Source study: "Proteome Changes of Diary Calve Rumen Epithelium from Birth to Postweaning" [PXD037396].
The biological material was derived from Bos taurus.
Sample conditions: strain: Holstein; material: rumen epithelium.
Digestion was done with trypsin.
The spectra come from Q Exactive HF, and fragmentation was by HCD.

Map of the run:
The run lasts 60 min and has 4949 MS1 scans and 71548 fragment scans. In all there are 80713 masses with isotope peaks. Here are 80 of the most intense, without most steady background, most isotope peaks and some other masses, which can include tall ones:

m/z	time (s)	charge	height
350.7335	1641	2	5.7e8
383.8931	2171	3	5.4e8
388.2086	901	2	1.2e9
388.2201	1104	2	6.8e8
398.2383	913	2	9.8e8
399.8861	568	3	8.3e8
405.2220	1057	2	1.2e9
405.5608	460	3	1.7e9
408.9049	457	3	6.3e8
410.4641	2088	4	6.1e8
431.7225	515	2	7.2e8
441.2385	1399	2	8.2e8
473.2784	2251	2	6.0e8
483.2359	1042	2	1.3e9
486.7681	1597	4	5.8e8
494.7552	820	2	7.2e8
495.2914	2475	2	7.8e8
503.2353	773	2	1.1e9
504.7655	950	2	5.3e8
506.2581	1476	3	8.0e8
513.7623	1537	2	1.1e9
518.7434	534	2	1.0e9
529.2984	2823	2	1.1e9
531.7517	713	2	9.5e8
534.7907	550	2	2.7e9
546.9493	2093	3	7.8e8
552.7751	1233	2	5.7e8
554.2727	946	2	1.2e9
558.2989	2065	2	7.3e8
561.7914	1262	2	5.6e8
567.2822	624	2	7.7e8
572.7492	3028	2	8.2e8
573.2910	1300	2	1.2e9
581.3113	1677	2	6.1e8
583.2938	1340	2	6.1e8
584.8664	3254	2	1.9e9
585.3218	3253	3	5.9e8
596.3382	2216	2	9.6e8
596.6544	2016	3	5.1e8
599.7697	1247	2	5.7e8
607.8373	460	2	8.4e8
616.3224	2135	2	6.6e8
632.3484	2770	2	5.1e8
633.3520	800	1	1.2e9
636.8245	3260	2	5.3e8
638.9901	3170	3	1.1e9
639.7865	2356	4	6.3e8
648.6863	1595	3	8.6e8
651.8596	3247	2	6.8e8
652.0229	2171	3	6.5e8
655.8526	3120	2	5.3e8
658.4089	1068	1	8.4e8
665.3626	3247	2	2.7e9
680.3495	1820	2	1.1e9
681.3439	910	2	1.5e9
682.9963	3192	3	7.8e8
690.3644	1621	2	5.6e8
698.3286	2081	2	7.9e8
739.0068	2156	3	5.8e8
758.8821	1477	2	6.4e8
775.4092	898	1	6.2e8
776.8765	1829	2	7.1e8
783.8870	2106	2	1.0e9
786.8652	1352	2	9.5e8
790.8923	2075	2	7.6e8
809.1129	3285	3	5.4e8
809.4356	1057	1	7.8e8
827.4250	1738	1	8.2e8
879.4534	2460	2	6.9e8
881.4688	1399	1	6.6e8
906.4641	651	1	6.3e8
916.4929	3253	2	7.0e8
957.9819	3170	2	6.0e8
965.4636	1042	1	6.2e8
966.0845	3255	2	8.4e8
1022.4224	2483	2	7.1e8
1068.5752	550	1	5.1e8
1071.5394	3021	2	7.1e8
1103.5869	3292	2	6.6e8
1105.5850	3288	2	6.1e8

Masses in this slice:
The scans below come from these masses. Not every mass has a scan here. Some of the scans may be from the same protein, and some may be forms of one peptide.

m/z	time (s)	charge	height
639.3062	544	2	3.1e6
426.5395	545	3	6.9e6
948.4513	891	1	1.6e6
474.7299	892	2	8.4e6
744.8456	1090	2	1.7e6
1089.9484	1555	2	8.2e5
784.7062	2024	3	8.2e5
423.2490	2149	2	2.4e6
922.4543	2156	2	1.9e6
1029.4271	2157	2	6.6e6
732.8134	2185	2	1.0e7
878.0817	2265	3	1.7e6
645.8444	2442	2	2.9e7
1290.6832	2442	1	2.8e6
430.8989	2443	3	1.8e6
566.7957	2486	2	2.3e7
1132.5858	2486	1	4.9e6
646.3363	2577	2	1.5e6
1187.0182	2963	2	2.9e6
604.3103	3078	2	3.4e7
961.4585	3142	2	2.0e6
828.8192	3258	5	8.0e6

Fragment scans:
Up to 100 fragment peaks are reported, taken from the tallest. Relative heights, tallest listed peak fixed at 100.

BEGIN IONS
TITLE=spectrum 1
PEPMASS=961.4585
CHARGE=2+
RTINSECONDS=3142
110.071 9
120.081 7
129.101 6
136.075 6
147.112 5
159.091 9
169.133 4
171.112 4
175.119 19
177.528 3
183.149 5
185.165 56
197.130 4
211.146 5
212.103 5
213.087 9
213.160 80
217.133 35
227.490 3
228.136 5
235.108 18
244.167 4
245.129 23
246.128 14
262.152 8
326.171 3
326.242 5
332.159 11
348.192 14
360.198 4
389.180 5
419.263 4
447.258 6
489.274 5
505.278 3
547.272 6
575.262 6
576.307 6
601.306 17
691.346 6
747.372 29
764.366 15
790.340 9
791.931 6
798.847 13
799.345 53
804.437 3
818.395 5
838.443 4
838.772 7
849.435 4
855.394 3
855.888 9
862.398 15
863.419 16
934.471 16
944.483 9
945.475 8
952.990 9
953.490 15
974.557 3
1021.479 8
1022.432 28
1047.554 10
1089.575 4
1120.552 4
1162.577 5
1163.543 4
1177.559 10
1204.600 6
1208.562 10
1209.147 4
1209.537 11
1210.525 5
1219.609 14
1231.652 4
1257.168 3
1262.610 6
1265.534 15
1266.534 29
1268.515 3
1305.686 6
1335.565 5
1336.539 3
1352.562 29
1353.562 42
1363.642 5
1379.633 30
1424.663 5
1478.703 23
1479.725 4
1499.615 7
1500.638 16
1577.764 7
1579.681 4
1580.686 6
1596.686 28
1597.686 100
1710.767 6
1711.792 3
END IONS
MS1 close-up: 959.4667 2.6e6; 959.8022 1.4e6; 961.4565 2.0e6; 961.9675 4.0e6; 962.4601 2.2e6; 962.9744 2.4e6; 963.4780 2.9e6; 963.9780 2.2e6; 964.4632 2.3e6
Fragment ions: y1 (175.119), y2 (262.152), y4 (489.274), y5 (576.307), y7 (747.372), y8 (862.398), y9 (1022.432), y11 (1265.534), y12 (1352.562), y13 (1499.615), y14 (1596.686), y14^2 (798.847), y15^2 (855.394), b2 (213.160), b3 (326.242), y14-17^2 (790.340), a2 (185.165), internal-PFS (332.159), internal-PFSG (389.180), internal-PFSGW (575.262), immonium F (120.081), immonium W (159.091), y12 isotope (1353.562)
Possible peptides:
1. VIIPFSGWC(+57.02)DGNSNLSR (99%)
From: Plakophilin-1 (PKP1, Q28161)

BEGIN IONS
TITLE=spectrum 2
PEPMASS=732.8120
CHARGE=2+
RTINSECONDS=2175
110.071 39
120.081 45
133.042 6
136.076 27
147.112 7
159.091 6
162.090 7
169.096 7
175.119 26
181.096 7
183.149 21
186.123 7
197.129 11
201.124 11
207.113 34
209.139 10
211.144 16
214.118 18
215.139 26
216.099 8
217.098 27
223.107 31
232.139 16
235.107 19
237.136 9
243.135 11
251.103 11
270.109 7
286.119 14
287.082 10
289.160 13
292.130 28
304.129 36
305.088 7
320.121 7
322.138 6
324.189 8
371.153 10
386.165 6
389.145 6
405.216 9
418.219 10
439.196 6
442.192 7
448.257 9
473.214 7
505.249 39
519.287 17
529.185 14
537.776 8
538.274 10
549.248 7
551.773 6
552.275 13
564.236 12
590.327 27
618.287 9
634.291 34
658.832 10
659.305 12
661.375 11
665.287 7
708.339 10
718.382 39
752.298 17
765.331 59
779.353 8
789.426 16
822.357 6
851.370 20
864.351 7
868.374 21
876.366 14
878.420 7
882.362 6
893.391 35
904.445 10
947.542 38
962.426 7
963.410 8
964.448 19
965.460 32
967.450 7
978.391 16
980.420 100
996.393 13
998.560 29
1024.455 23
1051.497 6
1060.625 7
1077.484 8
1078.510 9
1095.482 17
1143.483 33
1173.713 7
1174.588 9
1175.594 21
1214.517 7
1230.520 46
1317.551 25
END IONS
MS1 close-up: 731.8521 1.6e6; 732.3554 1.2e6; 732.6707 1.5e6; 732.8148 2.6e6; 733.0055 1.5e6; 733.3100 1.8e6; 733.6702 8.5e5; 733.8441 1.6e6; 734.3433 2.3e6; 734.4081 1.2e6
Fragment ions: y1 (175.119), y2 (232.139), y3 (418.219), y4 (505.249), y5 (634.291), y6 (765.331), y7 (893.391), y8 (980.420), y9 (1143.483), y10 (1230.520), y11 (1317.551), b2 (235.107), b3 (322.138), y7-17 (876.366), b2-18 (217.098), b3-18 (304.129), a2 (207.113), internal-QME (389.145), immonium F (120.081), immonium Y (136.076), immonium W (159.091)
Possible peptides:
1. FSSYSQMESWGR (99%)
From: Plakophilin-1 (PKP1, Q28161)

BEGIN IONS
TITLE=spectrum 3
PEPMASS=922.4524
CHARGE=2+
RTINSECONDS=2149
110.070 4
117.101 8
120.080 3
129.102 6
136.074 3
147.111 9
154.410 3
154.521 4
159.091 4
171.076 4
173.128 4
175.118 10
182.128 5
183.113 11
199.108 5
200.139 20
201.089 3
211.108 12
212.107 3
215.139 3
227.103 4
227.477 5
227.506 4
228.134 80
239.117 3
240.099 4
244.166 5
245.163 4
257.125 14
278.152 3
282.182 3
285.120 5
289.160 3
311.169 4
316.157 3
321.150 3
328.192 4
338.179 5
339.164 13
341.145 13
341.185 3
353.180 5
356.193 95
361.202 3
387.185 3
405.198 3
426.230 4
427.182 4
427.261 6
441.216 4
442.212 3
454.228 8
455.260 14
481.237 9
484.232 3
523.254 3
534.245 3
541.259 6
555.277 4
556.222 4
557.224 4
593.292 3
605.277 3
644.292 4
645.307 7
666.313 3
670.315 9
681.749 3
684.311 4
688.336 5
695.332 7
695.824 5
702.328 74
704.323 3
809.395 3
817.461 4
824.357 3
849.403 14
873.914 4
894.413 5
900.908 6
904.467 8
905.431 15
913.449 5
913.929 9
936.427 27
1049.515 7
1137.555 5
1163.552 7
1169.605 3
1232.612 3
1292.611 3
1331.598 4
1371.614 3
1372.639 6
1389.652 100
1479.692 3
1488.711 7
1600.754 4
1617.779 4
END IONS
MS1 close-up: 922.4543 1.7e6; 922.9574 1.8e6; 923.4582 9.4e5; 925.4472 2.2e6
Fragment ions: y1 (147.111), y3 (405.198), y4 (534.245), y5 (605.277), y6 (702.328), y7 (849.403), y8 (936.427), y9 (1049.515), y10 (1163.552), y11 (1292.611), y12 (1389.652), y12^2 (695.332), y13 (1488.711), b2 (228.134), b3 (356.193), b4 (455.260), y1-18 (129.102), y3-18 (387.185), y6-18 (684.311), y12-17 (1372.639), b2-17 (211.108), b3-18 (338.179), b3-17 (339.164), a2 (200.139), a3 (328.192), precursor-18^2 (913.449), precursor-17^2 (913.929), internal-PE-28 (199.108), internal-AE (201.089), internal-PE (227.103), internal-QQ (257.125), internal-PEN (341.145), internal-PAEE (427.182), internal-QVPE (454.228), internal-PENIS (541.259), internal-PAEEE (556.222), immonium F (120.080)
Possible peptides:
1. VQQVPENISFPAEEEK (99%)
From: Isoleucine--tRNA ligase, cytoplasmic (IARS1, A0AAA9TK25)

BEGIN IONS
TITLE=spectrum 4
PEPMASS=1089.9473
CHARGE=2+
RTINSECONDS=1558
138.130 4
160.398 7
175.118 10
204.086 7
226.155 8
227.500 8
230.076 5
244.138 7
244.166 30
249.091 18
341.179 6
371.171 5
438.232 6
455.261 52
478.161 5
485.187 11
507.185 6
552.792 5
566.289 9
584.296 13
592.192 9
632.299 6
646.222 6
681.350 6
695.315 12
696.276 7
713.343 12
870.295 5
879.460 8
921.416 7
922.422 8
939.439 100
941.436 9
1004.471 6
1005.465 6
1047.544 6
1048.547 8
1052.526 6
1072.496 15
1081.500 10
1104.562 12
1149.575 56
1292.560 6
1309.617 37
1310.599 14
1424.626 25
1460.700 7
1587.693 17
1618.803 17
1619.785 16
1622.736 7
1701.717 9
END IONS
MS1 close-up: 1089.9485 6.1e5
Fragment ions: y2 (244.166), y4 (455.261), y5 (584.296), y6 (713.343), y8 (939.439), y9 (1052.526), y10 (1149.575), y11 (1309.617), y12 (1424.626), y13 (1587.693), y14 (1701.717), b2 (249.091), b4 (478.161), b5 (592.192), b7 (870.295), y2-18 (226.155), y3-17 (341.179), y4-17 (438.232), y5-18 (566.289), y8-18 (921.416), y8-17 (922.422), y11-17 (1292.560), internal-N(+0.98)N (230.076), internal-C(+57.02)PL (371.171), internal-PEEE (485.187), internal-N(+0.98)NNY (507.185)
Possible peptides:
1. M(+15.99)TN(+0.98)NNYDC(+57.02)PLPEEEPNPK (50%)
2. M(+15.99)TNN(+0.98)NYDC(+57.02)PLPEEEPNPK (45%)
Too few site-determining ions to place the modification firmly.
From: Plakophilin-1 (PKP1, Q28161)

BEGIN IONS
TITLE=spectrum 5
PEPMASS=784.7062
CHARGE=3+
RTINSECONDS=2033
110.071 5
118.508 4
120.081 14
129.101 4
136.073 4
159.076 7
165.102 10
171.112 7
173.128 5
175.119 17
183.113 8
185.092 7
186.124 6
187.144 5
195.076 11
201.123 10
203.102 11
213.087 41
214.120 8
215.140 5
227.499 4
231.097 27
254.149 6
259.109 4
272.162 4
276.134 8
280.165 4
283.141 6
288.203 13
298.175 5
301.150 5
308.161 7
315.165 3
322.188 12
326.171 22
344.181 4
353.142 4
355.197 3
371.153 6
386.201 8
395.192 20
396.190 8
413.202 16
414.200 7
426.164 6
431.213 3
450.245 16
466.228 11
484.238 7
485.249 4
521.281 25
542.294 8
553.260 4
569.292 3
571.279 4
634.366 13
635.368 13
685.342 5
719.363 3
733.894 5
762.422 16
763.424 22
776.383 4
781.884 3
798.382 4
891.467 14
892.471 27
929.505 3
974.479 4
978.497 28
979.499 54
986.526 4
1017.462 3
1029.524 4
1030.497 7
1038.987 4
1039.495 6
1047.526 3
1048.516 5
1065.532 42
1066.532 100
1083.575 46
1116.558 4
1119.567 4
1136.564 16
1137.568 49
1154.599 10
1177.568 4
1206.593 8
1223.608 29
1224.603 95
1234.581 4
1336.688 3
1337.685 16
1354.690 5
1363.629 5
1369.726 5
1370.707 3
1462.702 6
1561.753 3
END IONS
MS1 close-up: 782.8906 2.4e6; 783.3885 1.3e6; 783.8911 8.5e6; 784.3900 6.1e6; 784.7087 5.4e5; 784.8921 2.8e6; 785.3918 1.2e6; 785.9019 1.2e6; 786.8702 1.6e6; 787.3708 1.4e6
Fragment ions: y1 (175.119), y2 (288.203), y6 (798.382), y9 (1177.568), y10 (1234.581), y11 (1363.629), y12 (1462.702), y13 (1561.753), y17^2 (974.479), y18^2 (1038.987), b2 (276.134), y3-17 (386.201), y18-17^2 (1030.497), b2-17 (259.109), immonium H (110.071), immonium F (120.081), y18^2 isotope (1039.495)
Possible peptides:
1. FQEN(+0.98)GTIVVEGHELHEEDIR (75%)
From: Isoleucine--tRNA ligase, cytoplasmic (IARS1, A0AAA9TK25), if the peptide is right

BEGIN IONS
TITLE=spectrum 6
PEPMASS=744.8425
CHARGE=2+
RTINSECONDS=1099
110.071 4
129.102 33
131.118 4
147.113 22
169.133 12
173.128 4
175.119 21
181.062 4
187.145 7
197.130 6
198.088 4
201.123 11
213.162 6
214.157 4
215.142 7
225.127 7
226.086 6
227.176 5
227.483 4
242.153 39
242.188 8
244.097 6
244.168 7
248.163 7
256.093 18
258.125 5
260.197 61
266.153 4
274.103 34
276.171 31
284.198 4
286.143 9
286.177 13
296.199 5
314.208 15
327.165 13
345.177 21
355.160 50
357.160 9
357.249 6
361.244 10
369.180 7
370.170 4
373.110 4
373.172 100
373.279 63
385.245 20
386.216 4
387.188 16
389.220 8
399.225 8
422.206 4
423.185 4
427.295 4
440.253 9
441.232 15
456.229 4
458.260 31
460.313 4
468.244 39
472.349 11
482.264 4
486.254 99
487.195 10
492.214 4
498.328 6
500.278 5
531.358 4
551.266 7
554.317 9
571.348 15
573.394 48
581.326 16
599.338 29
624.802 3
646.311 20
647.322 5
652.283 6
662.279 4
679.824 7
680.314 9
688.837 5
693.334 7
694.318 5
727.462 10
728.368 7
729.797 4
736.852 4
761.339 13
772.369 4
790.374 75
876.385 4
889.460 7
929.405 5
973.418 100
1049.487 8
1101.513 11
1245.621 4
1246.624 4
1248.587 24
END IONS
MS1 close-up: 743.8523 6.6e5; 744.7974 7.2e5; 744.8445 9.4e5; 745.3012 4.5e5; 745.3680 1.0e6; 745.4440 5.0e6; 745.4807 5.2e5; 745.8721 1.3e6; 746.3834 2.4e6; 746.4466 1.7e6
Fragment ions: y1 (147.113), y2 (248.163), y6 (693.334), y7 (790.374), y8 (889.460), y9 (1049.487), y11 (1245.621), b2 (244.097), y1-18 (129.102), y7-18 (772.369), y7-17^2 (387.188), b2-18 (226.086), b4-18 (422.206), b4-17 (423.185), b8-17 (876.385), y11 isotope (1246.624)
Possible peptides:
1. QDPVC(+57.02)VPPTSC(+57.02)TK (90%)
From: Plakophilin-1 (PKP1, Q28161)

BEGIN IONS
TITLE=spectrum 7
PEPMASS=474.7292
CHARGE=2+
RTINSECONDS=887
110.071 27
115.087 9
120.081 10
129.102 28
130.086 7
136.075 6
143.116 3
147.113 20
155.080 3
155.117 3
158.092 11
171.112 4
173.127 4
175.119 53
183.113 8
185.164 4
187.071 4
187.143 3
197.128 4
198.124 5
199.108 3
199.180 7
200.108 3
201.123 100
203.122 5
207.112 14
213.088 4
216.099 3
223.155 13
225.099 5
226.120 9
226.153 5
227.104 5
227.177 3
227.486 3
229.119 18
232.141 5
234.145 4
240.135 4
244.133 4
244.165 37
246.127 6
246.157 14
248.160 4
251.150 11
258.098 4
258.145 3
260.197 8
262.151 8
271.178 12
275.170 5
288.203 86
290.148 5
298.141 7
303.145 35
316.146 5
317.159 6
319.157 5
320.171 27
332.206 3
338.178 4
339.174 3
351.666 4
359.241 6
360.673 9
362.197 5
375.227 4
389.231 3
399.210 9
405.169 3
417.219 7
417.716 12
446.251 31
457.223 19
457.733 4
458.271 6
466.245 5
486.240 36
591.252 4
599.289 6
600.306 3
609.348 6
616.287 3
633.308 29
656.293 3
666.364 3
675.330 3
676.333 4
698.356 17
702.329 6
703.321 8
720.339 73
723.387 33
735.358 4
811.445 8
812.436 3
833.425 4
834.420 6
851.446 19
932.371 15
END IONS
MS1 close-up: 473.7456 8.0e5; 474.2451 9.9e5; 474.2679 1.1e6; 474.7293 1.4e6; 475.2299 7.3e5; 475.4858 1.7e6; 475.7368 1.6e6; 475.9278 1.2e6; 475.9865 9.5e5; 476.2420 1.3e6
Fragment ions: y1 (175.119), y2 (262.151), y3 (399.210), y4 (486.240), y5 (633.308), y5^2 (317.159), y6 (720.339), y6^2 (360.673), y7 (833.425), y7^2 (417.219), b2 (229.119), b3 (316.146), y1-17 (158.092), y5-17 (616.287), y6-18 (702.329), y6-17 (703.321), y6-18^2 (351.666), b3-18 (298.141), a2 (201.123), immonium H (110.071), immonium F (120.081)
Possible peptides:
1. DLSFSHSR (99%)
From: Plakophilin-1 (PKP1, Q28161)

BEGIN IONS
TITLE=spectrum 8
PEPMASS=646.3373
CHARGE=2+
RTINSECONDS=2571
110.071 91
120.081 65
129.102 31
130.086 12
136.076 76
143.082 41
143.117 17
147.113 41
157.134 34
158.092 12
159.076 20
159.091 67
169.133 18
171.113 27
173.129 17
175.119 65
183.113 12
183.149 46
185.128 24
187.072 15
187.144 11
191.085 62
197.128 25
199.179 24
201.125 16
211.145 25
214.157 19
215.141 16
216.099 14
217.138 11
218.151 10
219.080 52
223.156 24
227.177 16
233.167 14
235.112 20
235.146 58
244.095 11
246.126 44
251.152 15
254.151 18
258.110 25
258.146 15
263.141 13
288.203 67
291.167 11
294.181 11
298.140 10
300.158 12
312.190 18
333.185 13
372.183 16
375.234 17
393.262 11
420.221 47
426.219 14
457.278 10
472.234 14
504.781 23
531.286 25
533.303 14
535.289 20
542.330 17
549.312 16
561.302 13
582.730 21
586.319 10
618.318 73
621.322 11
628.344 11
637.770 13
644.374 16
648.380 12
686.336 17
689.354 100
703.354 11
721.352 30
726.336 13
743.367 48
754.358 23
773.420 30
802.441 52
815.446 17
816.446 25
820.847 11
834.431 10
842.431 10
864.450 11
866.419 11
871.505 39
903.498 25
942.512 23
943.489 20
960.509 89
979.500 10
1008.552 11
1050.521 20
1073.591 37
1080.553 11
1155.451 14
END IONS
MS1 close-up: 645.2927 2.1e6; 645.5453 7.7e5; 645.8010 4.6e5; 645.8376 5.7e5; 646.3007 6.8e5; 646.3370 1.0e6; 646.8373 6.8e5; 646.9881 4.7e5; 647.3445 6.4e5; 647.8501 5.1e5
Fragment ions: y1 (175.119), y2 (288.203), y3 (375.234), y5 (561.302), y6 (618.318), y7 (689.354), y8 (802.441), y9 (903.498), y10 (960.509), y11 (1073.591), b2 (219.080), y1-17 (158.092), y10-17 (943.489), a2 (191.085), internal-GAN(+0.98) (244.095)
Possible peptides:
1. SMLGTLAGAN(+0.98)SLR (95%)
From: Plakophilin-1 (PKP1, Q28161)

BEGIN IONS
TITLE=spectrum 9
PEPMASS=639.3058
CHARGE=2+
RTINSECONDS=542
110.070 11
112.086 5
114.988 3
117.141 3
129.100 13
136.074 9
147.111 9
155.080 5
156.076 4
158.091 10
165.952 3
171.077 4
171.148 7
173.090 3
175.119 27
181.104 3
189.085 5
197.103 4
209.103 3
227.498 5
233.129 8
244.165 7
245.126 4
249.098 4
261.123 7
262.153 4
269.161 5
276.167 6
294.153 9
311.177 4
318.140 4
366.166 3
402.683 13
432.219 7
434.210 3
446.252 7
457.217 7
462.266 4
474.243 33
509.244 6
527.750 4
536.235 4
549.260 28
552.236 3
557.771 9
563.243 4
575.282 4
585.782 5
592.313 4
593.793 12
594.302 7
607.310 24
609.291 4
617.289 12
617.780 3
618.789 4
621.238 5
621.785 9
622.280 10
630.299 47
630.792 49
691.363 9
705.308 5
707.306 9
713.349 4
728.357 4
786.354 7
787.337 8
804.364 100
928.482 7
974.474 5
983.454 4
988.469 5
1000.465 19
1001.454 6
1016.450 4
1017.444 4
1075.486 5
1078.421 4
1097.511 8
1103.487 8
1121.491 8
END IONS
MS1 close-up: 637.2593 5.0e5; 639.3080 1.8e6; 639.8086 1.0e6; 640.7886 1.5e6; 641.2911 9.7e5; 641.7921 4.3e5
Fragment ions: y1 (175.119), y2 (262.153), y6 (707.306), y7 (804.364), y7^2 (402.683), y9^2 (509.244), y10^2 (557.771), b2 (261.123), b3 (318.140), b4 (474.243), b9 (1016.450), b10 (1103.487), b10^2 (552.236), y1-17 (158.091), y2-17 (245.126), y7-18 (786.354), y7-17 (787.337), y9-17 (1000.465), y10-17 (1097.511), y10-17^2 (549.260), b4-17 (457.217), a2 (233.129), a10 (1075.486), precursor-18^2 (630.299), precursor-17^2 (630.792), internal-PG (155.080), internal-TS-18 (171.077), internal-TS (189.085), internal-PGRPPS (592.313), immonium R-17 (112.086), immonium Y (136.074)
Possible peptides:
1. YPGRPPSC(+57.02)TSR (99%)
From: Plakophilin-1 (PKP1, Q28161)

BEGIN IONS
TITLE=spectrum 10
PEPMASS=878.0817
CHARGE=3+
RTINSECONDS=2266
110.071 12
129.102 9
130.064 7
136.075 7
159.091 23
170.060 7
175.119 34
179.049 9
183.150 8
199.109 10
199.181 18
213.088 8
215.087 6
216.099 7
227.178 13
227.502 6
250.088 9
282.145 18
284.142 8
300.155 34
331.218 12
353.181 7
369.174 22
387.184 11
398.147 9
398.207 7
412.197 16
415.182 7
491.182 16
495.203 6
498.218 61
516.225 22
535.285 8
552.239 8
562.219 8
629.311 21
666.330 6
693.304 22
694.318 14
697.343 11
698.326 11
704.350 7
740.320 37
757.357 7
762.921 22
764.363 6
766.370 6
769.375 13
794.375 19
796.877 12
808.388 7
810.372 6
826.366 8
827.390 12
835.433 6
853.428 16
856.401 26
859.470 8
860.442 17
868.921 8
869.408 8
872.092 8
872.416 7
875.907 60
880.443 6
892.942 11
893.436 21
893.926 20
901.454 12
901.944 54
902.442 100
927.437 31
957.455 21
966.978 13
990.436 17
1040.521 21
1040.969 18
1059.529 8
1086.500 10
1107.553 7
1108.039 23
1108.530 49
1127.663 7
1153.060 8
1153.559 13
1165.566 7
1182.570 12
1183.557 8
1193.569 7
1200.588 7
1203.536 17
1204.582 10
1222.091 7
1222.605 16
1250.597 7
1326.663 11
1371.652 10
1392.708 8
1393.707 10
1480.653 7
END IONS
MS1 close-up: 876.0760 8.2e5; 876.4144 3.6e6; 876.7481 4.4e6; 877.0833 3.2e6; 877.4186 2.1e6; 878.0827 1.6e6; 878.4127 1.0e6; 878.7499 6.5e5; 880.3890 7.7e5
Fragment ions: y1 (175.119), y5 (698.326), y6 (769.375), y7 (856.401), y8 (927.437), y9 (1040.521), y18^2 (990.436), y19^2 (1040.969), y22^2 (1203.536), b2 (227.178), b14^2 (740.320), b11-18 (1108.530), a2 (199.181), precursor-18^3 (872.092), precursor-17^3 (872.416), immonium H (110.071), immonium Y (136.075)
Possible peptides:
1. LLTSHTGNTSNSEDILASAC(+57.02)YTVR with a sodium ion in place of a proton (+21.982 Da) (unlocalised) (40%)
From: Plakophilin-1 (PKP1, Q28161), if the peptide is right

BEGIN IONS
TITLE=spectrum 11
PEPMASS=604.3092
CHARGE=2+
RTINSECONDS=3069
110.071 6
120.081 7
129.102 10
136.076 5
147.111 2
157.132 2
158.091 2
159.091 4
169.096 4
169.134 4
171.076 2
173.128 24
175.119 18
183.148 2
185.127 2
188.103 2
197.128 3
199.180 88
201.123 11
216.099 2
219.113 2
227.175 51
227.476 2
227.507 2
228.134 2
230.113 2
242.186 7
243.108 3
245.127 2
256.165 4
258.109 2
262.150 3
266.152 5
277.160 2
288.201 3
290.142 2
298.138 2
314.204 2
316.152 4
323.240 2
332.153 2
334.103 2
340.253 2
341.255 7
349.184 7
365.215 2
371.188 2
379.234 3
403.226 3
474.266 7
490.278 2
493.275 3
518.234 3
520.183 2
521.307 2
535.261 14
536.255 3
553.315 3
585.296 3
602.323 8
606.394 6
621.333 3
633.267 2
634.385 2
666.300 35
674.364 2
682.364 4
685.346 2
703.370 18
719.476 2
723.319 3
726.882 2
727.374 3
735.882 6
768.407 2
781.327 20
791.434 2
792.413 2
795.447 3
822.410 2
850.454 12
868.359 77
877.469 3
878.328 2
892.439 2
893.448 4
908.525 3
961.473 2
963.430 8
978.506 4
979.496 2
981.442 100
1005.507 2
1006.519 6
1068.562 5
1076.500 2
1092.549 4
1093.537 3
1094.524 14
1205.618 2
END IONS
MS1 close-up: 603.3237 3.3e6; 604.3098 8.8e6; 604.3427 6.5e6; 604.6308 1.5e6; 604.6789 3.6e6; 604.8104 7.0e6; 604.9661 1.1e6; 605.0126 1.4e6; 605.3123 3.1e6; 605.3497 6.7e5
Fragment ions: y1 (175.119), y2 (262.150), y3 (349.184), y4 (535.261), y5 (666.300), y6 (781.327), y7 (868.359), y8 (981.442), y9 (1094.524), b2 (227.175), y1-17 (158.091), y2-17 (245.127), y3-17 (332.153), y4-17 (518.234), y8-18 (963.430), a2 (199.180), internal-LS-28 (173.128), internal-LS (201.123), internal-LSD-18 (298.138), internal-LLS (314.204), internal-LSD (316.152), internal-SDM (334.103), internal-SDMW (520.183), immonium W (159.091)
Possible peptides:
1. LLLSDMWSSR (99%)
From: Plakophilin-1 (PKP1, Q28161)

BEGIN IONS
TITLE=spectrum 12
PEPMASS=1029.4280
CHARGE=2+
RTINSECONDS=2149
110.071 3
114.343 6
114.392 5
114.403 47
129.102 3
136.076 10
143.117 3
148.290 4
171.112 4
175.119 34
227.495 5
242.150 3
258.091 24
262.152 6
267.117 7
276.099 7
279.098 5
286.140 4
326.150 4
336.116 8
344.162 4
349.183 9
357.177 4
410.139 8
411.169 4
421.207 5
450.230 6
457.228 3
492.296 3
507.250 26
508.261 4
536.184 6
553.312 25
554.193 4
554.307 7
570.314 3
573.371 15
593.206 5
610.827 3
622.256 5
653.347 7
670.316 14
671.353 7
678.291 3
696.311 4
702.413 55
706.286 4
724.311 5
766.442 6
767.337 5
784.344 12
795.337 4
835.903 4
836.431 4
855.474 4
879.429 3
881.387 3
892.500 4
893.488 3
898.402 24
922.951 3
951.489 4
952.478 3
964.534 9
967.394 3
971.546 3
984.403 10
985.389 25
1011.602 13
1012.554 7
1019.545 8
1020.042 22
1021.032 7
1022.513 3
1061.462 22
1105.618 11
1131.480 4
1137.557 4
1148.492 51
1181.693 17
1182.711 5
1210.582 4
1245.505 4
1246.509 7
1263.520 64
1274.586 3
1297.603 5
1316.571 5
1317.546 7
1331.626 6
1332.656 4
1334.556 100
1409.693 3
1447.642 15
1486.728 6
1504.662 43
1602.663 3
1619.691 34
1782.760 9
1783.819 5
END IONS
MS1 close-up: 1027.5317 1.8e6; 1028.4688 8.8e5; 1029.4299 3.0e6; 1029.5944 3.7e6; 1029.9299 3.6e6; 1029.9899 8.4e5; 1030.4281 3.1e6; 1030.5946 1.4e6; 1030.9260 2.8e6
Fragment ions: y1 (175.119), y2 (262.152), y3 (349.183), y4 (450.230), y5 (507.250), y6 (670.316), y8 (898.402), y9 (1061.462), y10 (1148.492), y11 (1263.520), y12 (1334.556), y13 (1447.642), y14 (1504.662), y15 (1619.691), y16 (1782.760), b3 (276.099), b5 (554.193), b8 (795.337), y7-17 (767.337), y10-17 (1131.480), y11-18 (1245.505), y11-17 (1246.509), y12-17 (1317.546), y15-17 (1602.663), b3-18 (258.091), b5-18 (536.184), b6-18 (593.206), b7-18 (706.286), internal-GL-28 (143.117), internal-GL (171.112), internal-GLA (242.150), internal-YD (279.098), internal-DGL (286.140), internal-YDG (336.116), internal-DGLA (357.177), internal-MYD (410.139), immonium Y (136.076)
Possible peptides:
1. GSMYDGLADSYNNYGTSSR (99%)
From: Plakophilin-1 (PKP1, Q28161)

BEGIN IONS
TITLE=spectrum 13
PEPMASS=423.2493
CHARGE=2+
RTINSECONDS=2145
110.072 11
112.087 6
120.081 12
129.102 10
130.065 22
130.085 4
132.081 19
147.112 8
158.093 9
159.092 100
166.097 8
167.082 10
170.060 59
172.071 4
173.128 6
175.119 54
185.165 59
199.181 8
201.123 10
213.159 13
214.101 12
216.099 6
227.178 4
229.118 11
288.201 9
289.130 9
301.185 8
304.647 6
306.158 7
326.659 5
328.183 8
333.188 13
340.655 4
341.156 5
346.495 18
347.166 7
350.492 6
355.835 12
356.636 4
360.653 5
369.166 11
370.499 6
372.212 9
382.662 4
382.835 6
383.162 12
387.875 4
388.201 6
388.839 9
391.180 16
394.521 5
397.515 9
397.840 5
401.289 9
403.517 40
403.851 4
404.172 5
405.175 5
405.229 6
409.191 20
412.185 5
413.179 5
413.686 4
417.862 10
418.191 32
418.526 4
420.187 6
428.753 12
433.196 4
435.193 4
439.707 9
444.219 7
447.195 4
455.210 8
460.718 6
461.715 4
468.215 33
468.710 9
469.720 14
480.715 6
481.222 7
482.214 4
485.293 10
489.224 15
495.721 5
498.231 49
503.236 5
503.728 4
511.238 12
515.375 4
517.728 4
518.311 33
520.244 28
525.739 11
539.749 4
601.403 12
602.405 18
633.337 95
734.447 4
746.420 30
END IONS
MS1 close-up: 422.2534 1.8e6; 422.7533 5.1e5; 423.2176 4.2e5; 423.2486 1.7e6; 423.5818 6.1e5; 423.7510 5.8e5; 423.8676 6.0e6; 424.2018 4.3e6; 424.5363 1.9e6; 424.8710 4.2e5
Fragment ions: y1 (175.119), y2 (306.158), y3 (405.229), y4 (518.311), y5 (633.337), y6 (746.420), b2 (213.159), b3 (328.183), y1-17 (158.093), y2-17 (289.130), y3-17 (388.201), a2 (185.165), immonium R-17 (112.087)
Possible peptides:
1. VLDLVMR (99%)
From: Clustered mitochondria protein homolog (CLUH, E1BIA7)

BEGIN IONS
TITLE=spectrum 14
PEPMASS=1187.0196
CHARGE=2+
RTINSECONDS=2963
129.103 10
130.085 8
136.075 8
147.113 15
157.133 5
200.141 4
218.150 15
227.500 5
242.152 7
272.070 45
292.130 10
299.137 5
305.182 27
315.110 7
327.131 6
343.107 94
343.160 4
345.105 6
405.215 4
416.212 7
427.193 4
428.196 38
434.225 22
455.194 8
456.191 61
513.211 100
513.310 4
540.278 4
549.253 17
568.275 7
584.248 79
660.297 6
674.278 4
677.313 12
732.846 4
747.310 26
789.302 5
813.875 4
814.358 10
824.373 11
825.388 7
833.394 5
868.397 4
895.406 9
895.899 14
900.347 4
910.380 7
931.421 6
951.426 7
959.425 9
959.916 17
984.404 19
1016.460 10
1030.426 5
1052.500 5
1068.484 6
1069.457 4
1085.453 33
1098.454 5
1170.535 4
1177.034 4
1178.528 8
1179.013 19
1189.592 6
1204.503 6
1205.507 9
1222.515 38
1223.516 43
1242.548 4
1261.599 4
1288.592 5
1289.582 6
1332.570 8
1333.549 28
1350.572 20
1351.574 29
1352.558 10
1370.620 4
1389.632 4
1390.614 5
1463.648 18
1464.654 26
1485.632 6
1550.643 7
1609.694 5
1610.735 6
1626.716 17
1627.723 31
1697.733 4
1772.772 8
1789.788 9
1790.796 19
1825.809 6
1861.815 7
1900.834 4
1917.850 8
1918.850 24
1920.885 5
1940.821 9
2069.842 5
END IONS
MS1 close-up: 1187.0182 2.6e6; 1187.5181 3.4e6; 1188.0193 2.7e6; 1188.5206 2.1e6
Fragment ions: y1 (147.113), y2 (218.150), y3 (305.182), y4 (434.225), y5 (549.253), y6 (677.313), y7 (824.373), y8 (984.404), y9 (1085.453), y10 (1222.515), y11 (1350.572), y12 (1463.648), y13 (1626.716), y13^2 (813.875), y14 (1789.788), y14^2 (895.406), y16 (1917.850), y16^2 (959.425), b2 (272.070), b3 (343.107), b4 (456.191), b5 (513.211), b6 (584.248), b7 (747.310), b8 (910.380), b11 (1288.592), b12 (1389.632), y1-18 (129.103), y1-17 (130.085), y2-18 (200.141), y4-18 (416.212), y10-18 (1204.503), y10-17 (1205.507), y11-18 (1332.570), y11-17 (1333.549), y13-17 (1609.694), y14-17 (1772.772), y16-17 (1900.834), b18-18^2 (1069.457), a3 (315.110), a4 (428.196), internal-IQ (242.152), internal-GAY (292.130), internal-YY-28 (299.137), internal-YY (327.131), internal-YIQ (405.215), internal-GAYY (455.194), internal-YYIQ (568.275), immonium Y (136.075), y14^2 isotope (895.899), y10 isotope (1223.516), y11 isotope (1351.574), y12 isotope (1464.654), y13 isotope (1627.723)
Possible peptides:
1. C(+57.02)Q(-17.03)AIGAYYIQHTC(+57.02)FQDESAK (75%)
From: Plakophilin-1 (PKP1, Q28161), if the peptide is right

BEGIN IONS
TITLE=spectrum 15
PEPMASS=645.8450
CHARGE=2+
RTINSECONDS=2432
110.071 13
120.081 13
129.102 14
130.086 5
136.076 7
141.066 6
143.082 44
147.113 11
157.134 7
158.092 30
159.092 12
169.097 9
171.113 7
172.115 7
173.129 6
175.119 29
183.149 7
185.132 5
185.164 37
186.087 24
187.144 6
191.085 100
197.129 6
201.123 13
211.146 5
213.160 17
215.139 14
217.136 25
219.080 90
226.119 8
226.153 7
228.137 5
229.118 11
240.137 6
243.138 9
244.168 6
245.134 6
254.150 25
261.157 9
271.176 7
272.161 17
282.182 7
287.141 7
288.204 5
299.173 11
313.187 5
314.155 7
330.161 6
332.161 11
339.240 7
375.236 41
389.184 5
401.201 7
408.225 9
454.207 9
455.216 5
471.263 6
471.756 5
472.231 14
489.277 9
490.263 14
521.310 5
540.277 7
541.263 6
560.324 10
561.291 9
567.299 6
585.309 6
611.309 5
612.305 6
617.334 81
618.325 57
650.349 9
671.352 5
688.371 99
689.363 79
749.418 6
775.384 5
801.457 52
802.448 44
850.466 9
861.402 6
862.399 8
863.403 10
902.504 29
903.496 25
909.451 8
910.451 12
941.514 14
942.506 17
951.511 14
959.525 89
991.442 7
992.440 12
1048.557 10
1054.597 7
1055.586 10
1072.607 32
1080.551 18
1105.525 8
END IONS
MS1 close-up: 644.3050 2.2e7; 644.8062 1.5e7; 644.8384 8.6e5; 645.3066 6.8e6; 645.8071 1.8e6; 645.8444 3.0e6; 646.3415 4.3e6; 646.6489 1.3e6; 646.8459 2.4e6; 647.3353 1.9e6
Compared with scan 8, the neutral mass is about 0.98 Da lighter. Recurring here: that scan's b2, y1, y2 and y3. Moved by the same mass: that scan's y6 to 617.334, y7 to 688.371, y8 to 801.457, y9 to 902.504, y10 to 959.525.
Fragment ions: y1 (175.119), y2 (288.204), y3 (375.236), y4 (489.277), y6 (617.334), y7 (688.371), y8 (801.457), y9 (902.504), y10 (959.525), y11 (1072.607), b2 (219.080), b3 (332.161), b4 (389.184), y1-17 (158.092), y2-17 (271.176), y4-18 (471.263), y7-17 (671.352), y10-18 (941.514), y10-17 (942.506), y10-17^2 (471.756), y11-18 (1054.597), y11-17 (1055.586), b3-18 (314.155), b6-18 (585.309), a2 (191.085), internal-LG (171.113), internal-SL-28 (173.129), internal-AN (186.087), internal-TL-28 (187.144), internal-TL-18 (197.129), internal-SL (201.123), internal-TL (215.139), internal-LGT-18 (254.150), internal-LGT (272.161), internal-LAGA (313.187)
Possible peptides:
1. SMLGTLAGANSLR (99%)
From: Plakophilin-1 (PKP1, Q28161)

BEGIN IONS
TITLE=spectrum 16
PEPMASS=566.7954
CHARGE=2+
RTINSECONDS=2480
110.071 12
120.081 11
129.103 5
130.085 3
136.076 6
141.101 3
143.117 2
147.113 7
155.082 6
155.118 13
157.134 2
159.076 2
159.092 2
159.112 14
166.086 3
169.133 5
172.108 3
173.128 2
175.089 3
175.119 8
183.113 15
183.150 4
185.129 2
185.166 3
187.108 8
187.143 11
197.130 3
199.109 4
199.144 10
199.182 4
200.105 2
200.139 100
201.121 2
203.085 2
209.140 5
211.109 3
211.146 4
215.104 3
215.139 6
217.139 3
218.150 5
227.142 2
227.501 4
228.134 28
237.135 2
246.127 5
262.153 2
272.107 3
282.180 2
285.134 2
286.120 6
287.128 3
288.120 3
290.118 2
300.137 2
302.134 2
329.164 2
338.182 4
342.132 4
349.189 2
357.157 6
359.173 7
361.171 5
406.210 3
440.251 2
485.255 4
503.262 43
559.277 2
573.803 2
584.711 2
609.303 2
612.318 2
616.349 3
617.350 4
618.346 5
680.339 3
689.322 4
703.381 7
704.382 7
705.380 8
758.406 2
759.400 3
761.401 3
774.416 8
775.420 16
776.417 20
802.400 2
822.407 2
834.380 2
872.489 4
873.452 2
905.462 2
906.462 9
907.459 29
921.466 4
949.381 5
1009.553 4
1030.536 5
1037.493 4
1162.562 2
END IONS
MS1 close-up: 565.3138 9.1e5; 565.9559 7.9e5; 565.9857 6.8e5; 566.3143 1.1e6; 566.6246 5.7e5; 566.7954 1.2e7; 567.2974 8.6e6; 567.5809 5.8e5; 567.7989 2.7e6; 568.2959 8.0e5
Fragment ions: y1 (147.113), y2 (218.150), y3 (349.189), y4 (406.210), y5 (503.262), y6 (616.349), y7 (703.381), y8 (774.416), y9 (905.462), b2 (228.134), b3 (359.173), y1-18 (129.103), y1-17 (130.085), y2-17 (201.121), b2-17 (211.109), b6-18 (612.318), a2 (200.139), internal-MAS-18 (272.107), internal-PGM (286.120), internal-MAS (290.118), internal-PGMA (357.157)
Possible peptides:
1. NLMASLPGMAK (99%)
From: Plakophilin-1 (PKP1, Q28161)

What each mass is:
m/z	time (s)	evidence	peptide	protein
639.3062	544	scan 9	YPGRPPSC(+57.02)TSR	PKP1
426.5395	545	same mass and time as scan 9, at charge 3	YPGRPPSC(+57.02)TSR	PKP1
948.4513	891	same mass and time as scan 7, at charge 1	DLSFSHSR	PKP1
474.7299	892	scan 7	DLSFSHSR	PKP1
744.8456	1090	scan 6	QDPVC(+57.02)VPPTSC(+57.02)TK	PKP1
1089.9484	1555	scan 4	M(+15.99)TN(+0.98)NNYDC(+57.02)PLPEEEPNPK (site uncertain)	PKP1
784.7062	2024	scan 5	FQEN(+0.98)GTIVVEGHELHEEDIR (uncertain)	IARS1, if the peptide is right
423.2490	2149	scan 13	VLDLVMR	CLUH
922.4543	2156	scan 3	VQQVPENISFPAEEEK	IARS1
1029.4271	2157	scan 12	GSMYDGLADSYNNYGTSSR	PKP1
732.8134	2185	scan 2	FSSYSQMESWGR	PKP1
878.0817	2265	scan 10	LLTSHTGNTSNSEDILASAC(+57.02)YTVR with a sodium ion in place of a proton (+21.982 Da) (unlocalised) (only a guess)	PKP1, if the peptide is right
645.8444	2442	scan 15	SMLGTLAGANSLR	PKP1
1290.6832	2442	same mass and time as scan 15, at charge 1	SMLGTLAGANSLR	PKP1
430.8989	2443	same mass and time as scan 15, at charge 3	SMLGTLAGANSLR	PKP1
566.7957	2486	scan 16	NLMASLPGMAK	PKP1
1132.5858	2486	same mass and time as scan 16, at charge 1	NLMASLPGMAK	PKP1
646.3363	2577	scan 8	SMLGTLAGAN(+0.98)SLR	PKP1
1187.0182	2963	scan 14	C(+57.02)Q(-17.03)AIGAYYIQHTC(+57.02)FQDESAK (uncertain)	PKP1, if the peptide is right
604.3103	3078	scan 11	LLLSDMWSSR	PKP1
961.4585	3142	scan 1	VIIPFSGWC(+57.02)DGNSNLSR	PKP1
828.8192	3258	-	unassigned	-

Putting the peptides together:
- Scans 1, 2, 4, 6, 7, 8, 9, 11, 12, 15 and 16: 10 peptides of Plakophilin-1 (PKP1, Q28161). These scans cover residues 68-86, 118-129, 200-231, 380-396, 501-518, 647-657, 686-695 and 709-721 of its 727 residues. Scans 10 and 14 may belong here too.